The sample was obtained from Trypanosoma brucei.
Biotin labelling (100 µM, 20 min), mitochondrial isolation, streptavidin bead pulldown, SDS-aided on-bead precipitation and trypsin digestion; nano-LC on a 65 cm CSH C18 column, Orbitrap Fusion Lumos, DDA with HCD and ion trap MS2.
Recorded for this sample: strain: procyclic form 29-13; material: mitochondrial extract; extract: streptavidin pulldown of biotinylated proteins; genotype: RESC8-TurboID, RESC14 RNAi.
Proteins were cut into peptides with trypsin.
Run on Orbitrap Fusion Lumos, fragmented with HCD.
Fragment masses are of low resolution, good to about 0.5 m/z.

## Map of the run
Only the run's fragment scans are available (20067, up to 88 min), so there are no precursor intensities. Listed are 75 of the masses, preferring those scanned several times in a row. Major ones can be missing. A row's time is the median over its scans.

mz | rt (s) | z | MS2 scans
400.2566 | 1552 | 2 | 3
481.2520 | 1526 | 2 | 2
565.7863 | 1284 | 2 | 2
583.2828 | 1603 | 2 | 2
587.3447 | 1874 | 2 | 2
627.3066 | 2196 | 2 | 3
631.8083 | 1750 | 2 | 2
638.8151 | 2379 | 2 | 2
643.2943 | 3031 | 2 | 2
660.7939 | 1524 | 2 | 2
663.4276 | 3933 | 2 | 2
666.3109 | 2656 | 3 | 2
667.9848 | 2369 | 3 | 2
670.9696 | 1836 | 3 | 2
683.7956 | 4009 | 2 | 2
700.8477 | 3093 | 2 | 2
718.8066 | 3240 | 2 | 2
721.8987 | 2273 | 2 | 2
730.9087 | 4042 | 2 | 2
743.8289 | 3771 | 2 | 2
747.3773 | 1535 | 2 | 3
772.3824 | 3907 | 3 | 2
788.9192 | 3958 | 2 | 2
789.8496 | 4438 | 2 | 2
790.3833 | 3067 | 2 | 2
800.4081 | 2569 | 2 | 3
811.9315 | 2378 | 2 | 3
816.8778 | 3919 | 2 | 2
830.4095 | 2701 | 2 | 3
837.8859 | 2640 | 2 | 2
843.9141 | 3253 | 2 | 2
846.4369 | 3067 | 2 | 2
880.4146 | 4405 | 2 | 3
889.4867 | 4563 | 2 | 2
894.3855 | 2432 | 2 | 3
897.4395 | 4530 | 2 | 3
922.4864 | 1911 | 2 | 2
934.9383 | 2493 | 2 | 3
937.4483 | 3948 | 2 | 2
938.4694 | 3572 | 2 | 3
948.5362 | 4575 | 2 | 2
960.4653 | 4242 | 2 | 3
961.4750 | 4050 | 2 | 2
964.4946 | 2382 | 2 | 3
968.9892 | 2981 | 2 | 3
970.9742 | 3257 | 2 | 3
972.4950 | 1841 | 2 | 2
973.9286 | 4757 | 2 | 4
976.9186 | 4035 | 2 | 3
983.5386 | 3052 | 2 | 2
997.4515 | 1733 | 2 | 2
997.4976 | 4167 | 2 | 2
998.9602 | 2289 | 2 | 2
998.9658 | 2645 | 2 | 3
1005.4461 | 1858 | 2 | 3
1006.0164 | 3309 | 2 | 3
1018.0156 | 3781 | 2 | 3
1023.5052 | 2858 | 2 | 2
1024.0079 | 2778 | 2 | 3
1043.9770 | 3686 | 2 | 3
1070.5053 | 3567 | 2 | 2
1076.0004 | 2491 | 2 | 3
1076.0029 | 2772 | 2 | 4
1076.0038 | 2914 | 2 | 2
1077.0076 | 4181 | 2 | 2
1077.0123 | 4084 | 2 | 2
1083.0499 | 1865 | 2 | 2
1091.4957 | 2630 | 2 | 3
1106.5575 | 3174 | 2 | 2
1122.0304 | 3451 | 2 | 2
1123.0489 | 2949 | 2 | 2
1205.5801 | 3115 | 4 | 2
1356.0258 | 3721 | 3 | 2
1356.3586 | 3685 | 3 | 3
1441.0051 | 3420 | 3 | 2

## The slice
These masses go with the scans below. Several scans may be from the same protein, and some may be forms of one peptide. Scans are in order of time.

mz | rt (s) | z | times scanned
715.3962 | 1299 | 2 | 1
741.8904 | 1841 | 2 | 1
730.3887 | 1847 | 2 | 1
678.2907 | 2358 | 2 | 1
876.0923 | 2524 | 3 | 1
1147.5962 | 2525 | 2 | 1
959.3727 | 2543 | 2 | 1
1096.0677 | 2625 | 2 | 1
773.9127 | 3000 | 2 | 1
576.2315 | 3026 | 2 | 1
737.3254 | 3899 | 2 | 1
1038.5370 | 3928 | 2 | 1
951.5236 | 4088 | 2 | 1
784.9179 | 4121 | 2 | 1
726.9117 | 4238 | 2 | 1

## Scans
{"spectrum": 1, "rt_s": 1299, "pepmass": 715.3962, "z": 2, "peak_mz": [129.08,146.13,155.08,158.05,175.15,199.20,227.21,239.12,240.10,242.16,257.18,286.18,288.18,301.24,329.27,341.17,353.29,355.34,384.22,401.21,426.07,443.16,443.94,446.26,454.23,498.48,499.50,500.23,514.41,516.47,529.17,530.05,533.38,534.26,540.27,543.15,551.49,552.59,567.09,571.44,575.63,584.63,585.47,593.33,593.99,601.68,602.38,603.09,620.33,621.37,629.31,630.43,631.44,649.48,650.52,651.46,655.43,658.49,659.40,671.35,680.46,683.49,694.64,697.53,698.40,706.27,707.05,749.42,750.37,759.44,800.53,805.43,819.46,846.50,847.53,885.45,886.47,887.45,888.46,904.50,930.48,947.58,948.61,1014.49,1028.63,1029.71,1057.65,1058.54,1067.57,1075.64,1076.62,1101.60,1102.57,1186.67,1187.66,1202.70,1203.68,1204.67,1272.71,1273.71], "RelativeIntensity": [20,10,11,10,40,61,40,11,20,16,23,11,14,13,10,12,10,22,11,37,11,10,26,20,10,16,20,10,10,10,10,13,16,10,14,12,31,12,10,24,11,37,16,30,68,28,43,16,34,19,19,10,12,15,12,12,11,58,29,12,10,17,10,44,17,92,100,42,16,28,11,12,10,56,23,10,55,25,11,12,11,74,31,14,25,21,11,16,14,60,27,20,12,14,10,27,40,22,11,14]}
Assignment: LLQQTSTSGGRPGK
Assignment confidence: very strong, 99%
From: Uncharacterized protein (Tb10.70.1640, Q38B63)
Ions assigned:
y3: 301.24
y5: 514.41
y6: 571.44
y7: 658.49
y8: 759.44
y9: 846.50
y10: 947.58
y11: 1075.64
y12: 1203.68
y12++: 602.38
b2: 227.21
b3: 355.34
b6: 671.35
y11-H2O: 1057.65
y12-NH3: 1186.67
a2: 199.20
precursor-H2O++: 706.27
y7 iso1: 659.40
y9 iso1: 847.53
y10 iso1: 948.61
y11 iso1: 1076.62
y12-NH3 iso1: 1187.66
y12 iso1: 1204.67

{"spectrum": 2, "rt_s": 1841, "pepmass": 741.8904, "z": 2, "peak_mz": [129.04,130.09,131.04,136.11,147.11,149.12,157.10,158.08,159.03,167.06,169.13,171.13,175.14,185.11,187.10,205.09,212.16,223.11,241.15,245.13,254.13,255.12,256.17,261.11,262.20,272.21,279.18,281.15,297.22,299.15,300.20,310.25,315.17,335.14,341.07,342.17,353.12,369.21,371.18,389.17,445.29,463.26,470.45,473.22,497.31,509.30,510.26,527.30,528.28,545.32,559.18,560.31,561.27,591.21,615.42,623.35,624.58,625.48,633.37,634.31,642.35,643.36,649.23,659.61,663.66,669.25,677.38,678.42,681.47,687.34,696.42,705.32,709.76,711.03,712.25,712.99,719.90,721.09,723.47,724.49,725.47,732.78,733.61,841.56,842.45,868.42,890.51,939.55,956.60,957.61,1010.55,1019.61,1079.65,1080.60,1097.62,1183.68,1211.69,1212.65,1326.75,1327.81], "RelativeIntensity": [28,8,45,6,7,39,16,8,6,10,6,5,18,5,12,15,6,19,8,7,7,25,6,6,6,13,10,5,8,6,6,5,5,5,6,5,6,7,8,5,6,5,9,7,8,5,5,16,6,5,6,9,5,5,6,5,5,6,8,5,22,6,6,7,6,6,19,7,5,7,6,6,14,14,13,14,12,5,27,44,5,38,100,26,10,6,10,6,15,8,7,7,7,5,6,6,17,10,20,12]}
Assignment: RPTGDDLIAASNPR
Assignment confidence: very strong, 99%
From: Peroxisome assembly protein, putative (Tb10.61.0440, Q387S9)
Ions assigned:
y1: 175.14
y2: 272.21
y4: 473.22
y6: 615.42
y8: 841.56
y9: 956.60
y13: 1326.75
b5: 527.30
b6: 642.35
b8: 868.42
b10: 1010.55
b11: 1097.62
b12: 1211.69
y1-H2O: 157.10
y2-NH3: 255.12
y3-NH3: 369.21
b5-H2O: 509.30
b11-H2O: 1079.65
a1: 129.04
a12: 1183.68
precursor-H2O++: 732.78
b5 iso1: 528.28
b6 iso1: 643.36
y8 iso1: 842.45
y9 iso1: 957.61
y13 iso1: 1327.81

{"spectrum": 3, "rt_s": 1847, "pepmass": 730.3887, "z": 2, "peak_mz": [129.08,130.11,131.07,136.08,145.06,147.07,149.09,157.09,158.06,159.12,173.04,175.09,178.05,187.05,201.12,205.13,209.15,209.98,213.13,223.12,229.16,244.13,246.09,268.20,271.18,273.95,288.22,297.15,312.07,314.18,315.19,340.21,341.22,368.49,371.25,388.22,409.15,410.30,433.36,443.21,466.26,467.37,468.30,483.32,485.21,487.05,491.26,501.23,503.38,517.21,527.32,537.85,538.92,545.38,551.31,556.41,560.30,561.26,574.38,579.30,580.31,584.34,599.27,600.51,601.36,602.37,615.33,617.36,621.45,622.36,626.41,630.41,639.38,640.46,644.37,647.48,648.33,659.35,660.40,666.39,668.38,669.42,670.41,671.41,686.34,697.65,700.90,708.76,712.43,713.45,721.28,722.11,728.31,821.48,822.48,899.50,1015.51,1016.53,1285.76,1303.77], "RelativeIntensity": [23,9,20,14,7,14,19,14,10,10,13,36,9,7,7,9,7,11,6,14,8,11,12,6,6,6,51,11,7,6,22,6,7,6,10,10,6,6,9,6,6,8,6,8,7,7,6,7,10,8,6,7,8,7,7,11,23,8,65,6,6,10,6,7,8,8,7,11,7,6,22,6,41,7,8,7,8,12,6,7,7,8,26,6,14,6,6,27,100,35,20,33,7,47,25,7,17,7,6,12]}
Assignment: RPAAGADPYLVSSR
Assignment confidence: moderate, 75%
From: glutamine synthetase (Tb07.27E10.120, Q57ZJ2), if the peptide is right
Ions assigned:
y1: 175.09
y7: 821.48
y13: 1303.77
b7: 639.38
b9: 899.50
b11++: 556.41
y1-H2O: 157.09
y2-H2O: 244.13
b7-H2O: 621.45
a1: 129.08
a3: 297.15
precursor-H2O++: 721.28
Imm-Y: 136.08
b7 iso1: 640.46
y7 iso1: 822.48

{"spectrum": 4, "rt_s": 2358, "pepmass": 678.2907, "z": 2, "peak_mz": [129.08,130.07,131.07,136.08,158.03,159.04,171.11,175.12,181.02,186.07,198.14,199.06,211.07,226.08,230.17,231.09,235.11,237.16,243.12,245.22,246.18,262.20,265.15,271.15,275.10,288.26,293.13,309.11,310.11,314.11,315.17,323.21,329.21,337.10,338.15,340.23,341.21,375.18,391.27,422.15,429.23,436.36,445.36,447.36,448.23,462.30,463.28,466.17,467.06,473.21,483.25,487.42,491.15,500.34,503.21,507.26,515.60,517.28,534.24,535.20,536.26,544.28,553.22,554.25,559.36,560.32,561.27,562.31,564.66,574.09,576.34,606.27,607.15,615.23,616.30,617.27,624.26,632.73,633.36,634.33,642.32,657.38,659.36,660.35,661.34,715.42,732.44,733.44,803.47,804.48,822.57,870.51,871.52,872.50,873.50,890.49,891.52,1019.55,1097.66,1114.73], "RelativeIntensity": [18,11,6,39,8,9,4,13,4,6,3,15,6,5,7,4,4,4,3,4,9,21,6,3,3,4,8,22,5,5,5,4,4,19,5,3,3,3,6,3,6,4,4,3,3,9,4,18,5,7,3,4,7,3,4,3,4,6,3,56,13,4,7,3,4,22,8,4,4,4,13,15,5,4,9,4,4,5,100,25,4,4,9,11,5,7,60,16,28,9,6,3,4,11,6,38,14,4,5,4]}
Assignment: unassigned

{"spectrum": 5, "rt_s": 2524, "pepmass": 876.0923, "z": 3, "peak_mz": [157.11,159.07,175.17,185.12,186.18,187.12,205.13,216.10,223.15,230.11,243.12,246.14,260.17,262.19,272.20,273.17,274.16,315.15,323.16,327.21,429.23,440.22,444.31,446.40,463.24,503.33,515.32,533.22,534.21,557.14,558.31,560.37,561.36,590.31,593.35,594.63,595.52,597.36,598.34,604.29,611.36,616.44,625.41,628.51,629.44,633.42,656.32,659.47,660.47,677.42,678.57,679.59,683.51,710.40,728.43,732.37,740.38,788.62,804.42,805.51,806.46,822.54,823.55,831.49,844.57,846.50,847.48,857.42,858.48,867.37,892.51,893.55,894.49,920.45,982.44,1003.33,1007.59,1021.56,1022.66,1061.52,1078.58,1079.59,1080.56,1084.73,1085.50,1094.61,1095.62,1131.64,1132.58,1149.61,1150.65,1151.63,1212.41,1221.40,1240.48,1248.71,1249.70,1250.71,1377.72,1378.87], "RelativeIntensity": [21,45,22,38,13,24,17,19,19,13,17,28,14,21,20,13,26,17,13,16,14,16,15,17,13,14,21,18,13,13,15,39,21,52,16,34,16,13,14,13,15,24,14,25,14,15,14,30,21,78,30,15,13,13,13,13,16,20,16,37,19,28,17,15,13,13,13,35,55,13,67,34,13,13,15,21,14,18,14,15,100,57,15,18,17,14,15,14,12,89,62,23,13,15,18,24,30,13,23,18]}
Assignment: LASWYEANKDAQVAGESQSGSALSR with an M+1 precursor
Assignment confidence: strong, 95%
From: Peroxisome assembly protein, putative (Tb10.61.0440, Q387S9)
Ions assigned:
y1: 175.17
y2: 262.19
y4: 446.40
y5: 533.22
y6: 590.31
y7: 677.42
y8: 805.51
y9: 892.51
y10: 1021.56
y11: 1078.58
y12: 1149.61
y13: 1248.71
y20++: 1003.33
y21++: 1084.73
y23++: 1221.40
b2: 185.12
b3: 272.20
b11: 1249.70
b12: 1377.72
b16++: 867.37
y5-H2O: 515.32
y11-NH3: 1061.52
b6-H2O: 732.37
b16-H2O++: 858.48
a5: 593.35
a2 or y1-H2O: 157.11
Imm-W: 159.07
y7 iso1: 678.57
y8 iso1: 806.46
y9 iso1: 893.55
y10 iso1: 1022.66
y11 iso1: 1079.59
y12 iso1: 1150.65
b11 iso1: 1250.71
b12 iso1: 1378.87

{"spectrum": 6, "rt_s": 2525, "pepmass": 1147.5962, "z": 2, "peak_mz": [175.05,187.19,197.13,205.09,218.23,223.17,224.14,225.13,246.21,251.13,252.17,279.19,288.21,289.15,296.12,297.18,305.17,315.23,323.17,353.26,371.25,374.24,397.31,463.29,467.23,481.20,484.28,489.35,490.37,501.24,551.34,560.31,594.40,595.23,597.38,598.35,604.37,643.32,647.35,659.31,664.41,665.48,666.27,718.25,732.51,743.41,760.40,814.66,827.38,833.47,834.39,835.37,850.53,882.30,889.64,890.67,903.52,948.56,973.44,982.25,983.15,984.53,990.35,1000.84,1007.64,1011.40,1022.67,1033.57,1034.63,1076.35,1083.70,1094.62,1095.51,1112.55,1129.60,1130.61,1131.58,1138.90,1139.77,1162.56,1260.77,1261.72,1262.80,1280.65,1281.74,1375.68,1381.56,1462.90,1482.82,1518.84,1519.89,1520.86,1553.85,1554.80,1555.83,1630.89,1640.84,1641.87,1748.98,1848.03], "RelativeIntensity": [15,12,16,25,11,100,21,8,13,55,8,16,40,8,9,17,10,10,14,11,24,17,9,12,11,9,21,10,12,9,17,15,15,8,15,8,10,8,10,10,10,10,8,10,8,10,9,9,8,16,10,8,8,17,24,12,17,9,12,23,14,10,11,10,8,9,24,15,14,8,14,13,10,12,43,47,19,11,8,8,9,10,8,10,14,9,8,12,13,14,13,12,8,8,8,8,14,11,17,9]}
Assignment: HIPVVTQGSN(deam)VQSLTQDDGVAK
Assignment confidence: weak, 50%
Competing matches: HIPVVTQGSNVQSLTQ(deam)DDGVAK (very weak, 30%); HIPVVTQGSNVQ(deam)SLTQDDGVAK (very weak, 10%)
From: Complement C3 (C3, Q2UVX4, Bos taurus), a common contaminant
Ions assigned (top candidate):
y2: 218.23
y4: 374.24
y5: 489.35
y6: 604.37
y7: 732.51
y8: 833.47
y10: 1033.57
y12: 1260.77
y13: 1375.68
y15++: 760.40
y17: 1748.98
y18: 1848.03
y20++: 1022.67
b2: 251.13
b6: 647.35
b12: 1261.72
a2: 223.17
precursor-H2O++: 1138.90
y8 iso1: 834.39
b12 iso1: 1262.80

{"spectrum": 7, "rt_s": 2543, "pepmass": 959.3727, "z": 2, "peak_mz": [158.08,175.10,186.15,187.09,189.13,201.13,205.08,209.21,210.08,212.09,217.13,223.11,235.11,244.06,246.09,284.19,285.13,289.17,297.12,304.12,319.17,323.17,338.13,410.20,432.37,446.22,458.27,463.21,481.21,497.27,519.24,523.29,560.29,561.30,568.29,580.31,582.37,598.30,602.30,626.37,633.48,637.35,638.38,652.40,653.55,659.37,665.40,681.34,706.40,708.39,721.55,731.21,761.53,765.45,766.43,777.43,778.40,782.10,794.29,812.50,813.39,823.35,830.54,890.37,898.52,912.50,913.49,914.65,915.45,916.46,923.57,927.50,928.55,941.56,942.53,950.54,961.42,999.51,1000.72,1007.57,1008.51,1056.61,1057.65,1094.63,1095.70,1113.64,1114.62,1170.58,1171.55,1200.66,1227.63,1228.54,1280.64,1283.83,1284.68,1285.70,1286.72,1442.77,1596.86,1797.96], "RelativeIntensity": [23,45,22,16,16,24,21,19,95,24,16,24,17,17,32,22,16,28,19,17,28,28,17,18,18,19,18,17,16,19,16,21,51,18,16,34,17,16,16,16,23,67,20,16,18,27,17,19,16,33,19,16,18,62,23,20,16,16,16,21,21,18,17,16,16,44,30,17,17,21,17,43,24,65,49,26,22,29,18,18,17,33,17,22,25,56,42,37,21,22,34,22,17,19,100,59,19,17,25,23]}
Assignment: unidentified

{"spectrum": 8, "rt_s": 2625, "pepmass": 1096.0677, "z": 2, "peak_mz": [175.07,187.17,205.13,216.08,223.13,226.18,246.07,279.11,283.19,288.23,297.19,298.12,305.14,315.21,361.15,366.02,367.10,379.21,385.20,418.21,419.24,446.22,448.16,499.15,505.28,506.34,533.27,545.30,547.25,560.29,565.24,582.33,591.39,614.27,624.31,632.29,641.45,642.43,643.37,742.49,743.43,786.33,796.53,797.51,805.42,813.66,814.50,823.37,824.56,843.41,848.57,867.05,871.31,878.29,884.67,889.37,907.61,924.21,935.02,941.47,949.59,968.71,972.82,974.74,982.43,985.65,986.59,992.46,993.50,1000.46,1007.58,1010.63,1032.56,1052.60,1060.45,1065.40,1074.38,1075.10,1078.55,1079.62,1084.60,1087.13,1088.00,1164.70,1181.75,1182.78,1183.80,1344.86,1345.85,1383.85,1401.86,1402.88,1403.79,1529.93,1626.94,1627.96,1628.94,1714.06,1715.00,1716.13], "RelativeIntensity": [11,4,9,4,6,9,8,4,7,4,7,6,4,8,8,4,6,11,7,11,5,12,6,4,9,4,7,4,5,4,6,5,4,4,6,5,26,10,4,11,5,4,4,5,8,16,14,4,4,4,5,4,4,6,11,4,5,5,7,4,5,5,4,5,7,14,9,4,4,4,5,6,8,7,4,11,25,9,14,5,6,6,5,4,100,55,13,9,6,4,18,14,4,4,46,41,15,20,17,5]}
Assignment: no reliable match

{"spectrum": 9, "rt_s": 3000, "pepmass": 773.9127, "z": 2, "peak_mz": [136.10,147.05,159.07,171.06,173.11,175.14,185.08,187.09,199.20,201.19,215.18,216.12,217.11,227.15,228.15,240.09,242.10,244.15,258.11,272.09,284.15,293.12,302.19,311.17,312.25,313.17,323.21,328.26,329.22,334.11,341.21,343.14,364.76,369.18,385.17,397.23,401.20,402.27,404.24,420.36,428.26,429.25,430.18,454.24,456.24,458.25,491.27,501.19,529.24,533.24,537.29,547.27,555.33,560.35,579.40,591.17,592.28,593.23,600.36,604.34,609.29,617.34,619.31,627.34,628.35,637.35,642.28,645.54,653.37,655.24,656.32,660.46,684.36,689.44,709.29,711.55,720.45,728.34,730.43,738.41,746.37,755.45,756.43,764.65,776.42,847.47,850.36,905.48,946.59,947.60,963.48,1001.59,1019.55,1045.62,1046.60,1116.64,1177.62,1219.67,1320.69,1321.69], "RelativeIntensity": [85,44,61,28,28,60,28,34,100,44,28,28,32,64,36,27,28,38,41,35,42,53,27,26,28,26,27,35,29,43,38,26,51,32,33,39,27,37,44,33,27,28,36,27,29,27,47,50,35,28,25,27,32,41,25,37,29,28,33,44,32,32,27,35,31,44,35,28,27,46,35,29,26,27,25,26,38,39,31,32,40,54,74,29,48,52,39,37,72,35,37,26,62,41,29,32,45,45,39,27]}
Assignment: IITSLNEGDIAC(cam)IK
Assignment confidence: very strong, 99%
From: ABC transporter, putative (Tb11.03.0030, Q387E3)
Ions assigned:
y1: 147.05
y3: 420.36
y4: 491.27
y5: 604.34
y7: 776.42
y8: 905.48
y9: 1019.55
y11: 1219.67
y12: 1320.69
b2: 227.15
b3: 328.26
b6: 642.28
y2-H2O: 242.10
y3-H2O: 402.27
b3-NH3: 311.17
b4-H2O: 397.23
a2: 199.20
y12 iso1: 1321.69

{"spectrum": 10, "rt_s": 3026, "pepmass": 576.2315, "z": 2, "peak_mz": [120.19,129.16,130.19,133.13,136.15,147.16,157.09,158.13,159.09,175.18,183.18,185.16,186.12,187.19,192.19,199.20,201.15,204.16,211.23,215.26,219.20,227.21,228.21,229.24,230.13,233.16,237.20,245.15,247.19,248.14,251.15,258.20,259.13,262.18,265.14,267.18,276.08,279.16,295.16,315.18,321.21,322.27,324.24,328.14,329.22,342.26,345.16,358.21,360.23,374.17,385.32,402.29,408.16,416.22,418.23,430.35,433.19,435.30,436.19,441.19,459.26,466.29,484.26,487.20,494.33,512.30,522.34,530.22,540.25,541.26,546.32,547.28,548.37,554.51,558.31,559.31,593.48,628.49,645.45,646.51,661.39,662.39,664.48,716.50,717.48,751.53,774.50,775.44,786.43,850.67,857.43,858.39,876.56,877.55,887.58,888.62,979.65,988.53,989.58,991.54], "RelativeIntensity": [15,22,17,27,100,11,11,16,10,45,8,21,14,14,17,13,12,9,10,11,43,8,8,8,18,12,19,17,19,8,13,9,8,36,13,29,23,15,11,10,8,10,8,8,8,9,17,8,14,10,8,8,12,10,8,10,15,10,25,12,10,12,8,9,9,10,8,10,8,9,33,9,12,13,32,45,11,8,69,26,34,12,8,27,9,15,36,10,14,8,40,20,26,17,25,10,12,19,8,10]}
Assignment: not identified

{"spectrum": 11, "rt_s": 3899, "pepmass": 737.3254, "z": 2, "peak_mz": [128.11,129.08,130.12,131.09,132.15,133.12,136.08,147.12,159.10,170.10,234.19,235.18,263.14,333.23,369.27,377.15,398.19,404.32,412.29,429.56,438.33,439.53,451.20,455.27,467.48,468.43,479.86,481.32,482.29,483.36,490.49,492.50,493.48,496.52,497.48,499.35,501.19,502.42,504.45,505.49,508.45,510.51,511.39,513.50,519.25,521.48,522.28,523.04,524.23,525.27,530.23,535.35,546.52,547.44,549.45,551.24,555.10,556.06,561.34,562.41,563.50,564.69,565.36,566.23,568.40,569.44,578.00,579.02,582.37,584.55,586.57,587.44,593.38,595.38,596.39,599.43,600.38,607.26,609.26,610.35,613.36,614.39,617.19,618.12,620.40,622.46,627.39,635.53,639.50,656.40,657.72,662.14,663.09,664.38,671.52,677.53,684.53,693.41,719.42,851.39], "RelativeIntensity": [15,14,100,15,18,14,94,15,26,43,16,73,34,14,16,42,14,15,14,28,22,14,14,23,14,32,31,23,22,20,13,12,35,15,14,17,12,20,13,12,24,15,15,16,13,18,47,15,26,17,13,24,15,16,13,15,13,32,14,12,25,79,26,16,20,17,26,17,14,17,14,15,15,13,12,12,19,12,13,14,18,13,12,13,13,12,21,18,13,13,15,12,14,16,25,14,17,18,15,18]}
Assignment: none found

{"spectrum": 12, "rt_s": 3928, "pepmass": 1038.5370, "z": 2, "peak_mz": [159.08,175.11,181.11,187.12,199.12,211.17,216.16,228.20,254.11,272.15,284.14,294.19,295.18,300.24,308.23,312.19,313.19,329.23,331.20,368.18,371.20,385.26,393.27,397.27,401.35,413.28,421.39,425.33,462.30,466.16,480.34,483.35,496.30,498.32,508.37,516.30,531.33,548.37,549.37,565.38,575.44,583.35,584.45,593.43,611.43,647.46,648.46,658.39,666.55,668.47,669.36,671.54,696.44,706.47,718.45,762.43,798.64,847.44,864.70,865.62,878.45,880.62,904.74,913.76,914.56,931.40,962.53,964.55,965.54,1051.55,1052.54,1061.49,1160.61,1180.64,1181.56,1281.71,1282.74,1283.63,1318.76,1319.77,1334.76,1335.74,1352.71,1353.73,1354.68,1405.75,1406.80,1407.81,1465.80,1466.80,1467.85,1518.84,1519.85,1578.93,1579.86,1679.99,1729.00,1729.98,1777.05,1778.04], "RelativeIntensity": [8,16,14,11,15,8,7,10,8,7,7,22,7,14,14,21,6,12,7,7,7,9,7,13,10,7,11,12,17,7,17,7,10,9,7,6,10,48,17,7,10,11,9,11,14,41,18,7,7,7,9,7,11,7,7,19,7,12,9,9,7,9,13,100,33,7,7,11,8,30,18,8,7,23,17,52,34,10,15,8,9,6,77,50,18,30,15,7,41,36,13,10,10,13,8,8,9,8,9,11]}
Assignment: EGLPTLLATESSDDVPYIR
Assignment confidence: very strong, 99%
From: EF-hand domain-containing protein (Tb10.6k15.2540, Q38AG4)
Ions assigned:
y1: 175.11
y4: 548.37
y5: 647.46
y6: 762.43
y8: 964.55
y9: 1051.55
y10: 1180.64
y11: 1281.71
y12: 1352.71
y13: 1465.80
y14: 1578.93
y15: 1679.99
y16: 1777.05
b2: 187.12
b3: 300.24
b4: 397.27
b5: 498.32
b6: 611.43
y4-NH3: 531.33
y12-H2O: 1334.76
b5-H2O: 480.34
b6-H2O: 593.43
b7-H2O: 706.47
b9-H2O: 878.45
a2: 159.08
a3: 272.15
a6: 583.35
a7: 696.44
y4 iso1: 549.37
y5 iso1: 648.46
y8 iso1: 965.54
y9 iso1: 1052.54
y10 iso1: 1181.56
y11 iso1: 1282.74
y12 iso1: 1353.73
y13 iso1: 1466.80
y14 iso1: 1579.86
y16 iso1: 1778.04

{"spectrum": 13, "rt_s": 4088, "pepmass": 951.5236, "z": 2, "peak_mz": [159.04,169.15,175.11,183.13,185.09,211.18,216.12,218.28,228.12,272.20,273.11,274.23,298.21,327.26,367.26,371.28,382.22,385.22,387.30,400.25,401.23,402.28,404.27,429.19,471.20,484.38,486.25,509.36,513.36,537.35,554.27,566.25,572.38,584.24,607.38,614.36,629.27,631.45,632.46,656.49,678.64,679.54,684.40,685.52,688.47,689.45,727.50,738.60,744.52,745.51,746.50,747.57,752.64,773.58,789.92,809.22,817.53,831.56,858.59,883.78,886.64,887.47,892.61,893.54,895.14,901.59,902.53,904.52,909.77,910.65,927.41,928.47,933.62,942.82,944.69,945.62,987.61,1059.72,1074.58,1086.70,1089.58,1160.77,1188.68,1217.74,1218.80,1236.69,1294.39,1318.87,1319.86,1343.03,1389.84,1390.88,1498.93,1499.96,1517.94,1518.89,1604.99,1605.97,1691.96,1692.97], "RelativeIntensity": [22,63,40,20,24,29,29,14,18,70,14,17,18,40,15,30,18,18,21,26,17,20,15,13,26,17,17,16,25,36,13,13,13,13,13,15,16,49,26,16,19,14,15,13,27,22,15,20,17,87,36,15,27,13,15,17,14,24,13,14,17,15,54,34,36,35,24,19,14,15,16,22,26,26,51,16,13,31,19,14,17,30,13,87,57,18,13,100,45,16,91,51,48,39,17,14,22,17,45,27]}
Assignment: LPSSQATGTDLSLFLVPR
Assignment confidence: very strong, 99%
From: Acyl-coa dehydrogenase, putative (Tb11.01.3640, Q383A3)
Ions assigned:
y1: 175.11
y2: 272.20
y3: 371.28
y4: 484.38
y5: 631.45
y6: 744.52
y7: 831.56
y8: 944.69
y9: 1059.72
y10: 1160.77
y11: 1217.74
y12: 1318.87
y13: 1389.84
y14: 1517.94
y15: 1604.99
y16: 1691.96
y17++: 895.14
b2: 211.18
b3: 298.21
b4: 385.22
b5: 513.36
b6: 584.24
y6-NH3: 727.50
b4-H2O: 367.26
a2: 183.13
precursor-H2O++: 942.82
y5 iso1: 632.46
y8 iso1: 945.62
y11 iso1: 1218.80
y12 iso1: 1319.86
y13 iso1: 1390.88
y14 iso1: 1518.89
y15 iso1: 1605.97
y16 iso1: 1692.97

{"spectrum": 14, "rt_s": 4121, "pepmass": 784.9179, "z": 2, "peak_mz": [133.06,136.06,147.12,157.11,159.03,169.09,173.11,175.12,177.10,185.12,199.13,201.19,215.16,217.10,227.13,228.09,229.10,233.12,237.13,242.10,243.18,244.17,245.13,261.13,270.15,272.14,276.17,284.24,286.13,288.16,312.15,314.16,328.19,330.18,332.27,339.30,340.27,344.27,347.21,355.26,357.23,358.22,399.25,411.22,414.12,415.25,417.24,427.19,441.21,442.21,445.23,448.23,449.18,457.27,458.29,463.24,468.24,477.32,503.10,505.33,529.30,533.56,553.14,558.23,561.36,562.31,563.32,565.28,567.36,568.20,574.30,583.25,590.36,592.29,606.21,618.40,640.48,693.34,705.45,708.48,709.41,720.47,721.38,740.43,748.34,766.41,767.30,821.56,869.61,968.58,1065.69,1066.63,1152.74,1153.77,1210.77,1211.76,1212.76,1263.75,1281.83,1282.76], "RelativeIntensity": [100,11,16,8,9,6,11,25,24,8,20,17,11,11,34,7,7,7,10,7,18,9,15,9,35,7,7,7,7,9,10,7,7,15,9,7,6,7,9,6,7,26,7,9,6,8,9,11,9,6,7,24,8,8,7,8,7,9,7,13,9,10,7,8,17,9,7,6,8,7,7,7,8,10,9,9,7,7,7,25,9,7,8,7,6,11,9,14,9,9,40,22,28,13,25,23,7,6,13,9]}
Assignment: SSLESPFIFITAEK
Assignment confidence: very strong, 99%
From: Chaperonin HSP60, mitochondrial (Tb06.4F7.210, Q586A7)
Ions assigned:
y2: 276.17
y3: 347.21
y4: 448.23
y5: 561.36
y6: 708.48
y7: 821.56
y7++: 411.22
y8: 968.58
y9: 1065.69
y9++: 533.56
y10: 1152.74
y11: 1281.83
b2: 175.12
b3: 288.16
b4: 417.24
b7: 748.34
y11-H2O: 1263.75
b2-H2O: 157.11
b3-H2O: 270.15
b4-H2O: 399.25
b6-H2O: 583.25
a7: 720.47
a2 or y1: 147.12
y4 iso1: 449.18
y6 iso1: 709.41
y9 iso1: 1066.63
y10 iso1: 1153.77
y11 iso1: 1282.76

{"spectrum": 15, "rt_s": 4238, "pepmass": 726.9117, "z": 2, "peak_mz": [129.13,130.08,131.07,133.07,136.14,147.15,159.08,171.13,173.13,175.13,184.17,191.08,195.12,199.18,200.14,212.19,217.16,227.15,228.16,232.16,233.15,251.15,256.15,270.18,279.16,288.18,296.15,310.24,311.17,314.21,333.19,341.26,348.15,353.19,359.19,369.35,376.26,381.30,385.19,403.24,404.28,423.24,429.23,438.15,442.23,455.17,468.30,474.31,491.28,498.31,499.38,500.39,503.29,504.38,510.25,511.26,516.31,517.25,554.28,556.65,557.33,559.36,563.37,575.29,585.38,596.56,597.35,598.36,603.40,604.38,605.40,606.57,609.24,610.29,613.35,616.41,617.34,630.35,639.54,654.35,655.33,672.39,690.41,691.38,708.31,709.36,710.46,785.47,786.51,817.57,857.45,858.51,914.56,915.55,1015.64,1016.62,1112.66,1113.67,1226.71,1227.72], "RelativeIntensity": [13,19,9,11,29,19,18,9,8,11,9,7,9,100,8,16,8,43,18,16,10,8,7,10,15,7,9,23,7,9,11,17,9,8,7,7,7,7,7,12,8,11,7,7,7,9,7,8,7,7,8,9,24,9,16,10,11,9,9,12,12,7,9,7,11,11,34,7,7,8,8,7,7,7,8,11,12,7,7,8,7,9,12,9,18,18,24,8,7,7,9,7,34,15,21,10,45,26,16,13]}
Assignment: LINPTGFLSSIYK
Assignment confidence: very strong, 99%
From: Squalene monooxygenase (Tb11.02.0780, Q386I4)
Ions assigned:
y1: 147.15
y2: 310.24
y3: 423.24
y4: 510.25
y5: 597.35
y6: 710.46
y7: 857.45
y7++: 429.23
y8: 914.56
y9: 1015.64
y10: 1112.66
y11: 1226.71
b2: 227.15
b3: 341.26
y1-H2O: 129.13
a2: 199.18
Imm-Y: 136.14
y5 iso1: 598.36
y8 iso1: 915.55
y9 iso1: 1016.62
y10 iso1: 1113.67
y11 iso1: 1227.72

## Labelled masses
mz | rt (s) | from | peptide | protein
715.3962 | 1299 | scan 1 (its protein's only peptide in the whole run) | LLQQTSTSGGRPGK | Uncharacterized protein (Q38B63) (rests on one peptide)
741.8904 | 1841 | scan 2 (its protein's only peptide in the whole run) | RPTGDDLIAASNPR | Peroxisome assembly protein, putative (Q387S9) (rests on one peptide)
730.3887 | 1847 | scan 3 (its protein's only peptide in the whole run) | RPAAGADPYLVSSR (uncertain) | Tb07.27E10.120, if the peptide is right (rests on one peptide)
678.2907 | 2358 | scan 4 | unassigned | -
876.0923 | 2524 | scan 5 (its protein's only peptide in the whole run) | LASWYEANKDAQVAGESQSGSALSR with an M+1 precursor | Peroxisome assembly protein, putative (Q387S9) (rests on one peptide)
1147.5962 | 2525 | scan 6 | HIPVVTQGSN(deam)VQSLTQDDGVAK (site uncertain) | C3 of Bos taurus, a contaminant
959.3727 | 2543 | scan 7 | unassigned | -
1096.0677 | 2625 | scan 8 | unassigned | -
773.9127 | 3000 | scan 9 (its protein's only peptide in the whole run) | IITSLNEGDIAC(cam)IK | ABC transporter, putative (Q387E3) (rests on one peptide)
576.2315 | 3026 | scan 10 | unassigned | -
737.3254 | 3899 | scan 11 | unassigned | -
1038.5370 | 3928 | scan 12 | EGLPTLLATESSDDVPYIR | EF-hand domain-containing protein (Q38AG4)
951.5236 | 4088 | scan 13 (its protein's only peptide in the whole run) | LPSSQATGTDLSLFLVPR | Acyl-coa dehydrogenase, putative (Q383A3) (rests on one peptide)
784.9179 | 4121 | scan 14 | SSLESPFIFITAEK | Tb06.4F7.210
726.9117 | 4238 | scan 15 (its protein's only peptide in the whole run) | LINPTGFLSSIYK | Squalene monooxygenase (Q386I4) (rests on one peptide)

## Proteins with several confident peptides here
- Scans 2 and 5: 2 peptides of Peroxisome assembly protein, putative (Tb10.61.0440, Q387S9). These scans cover residues 184-208 and 262-275 of its 395 residues.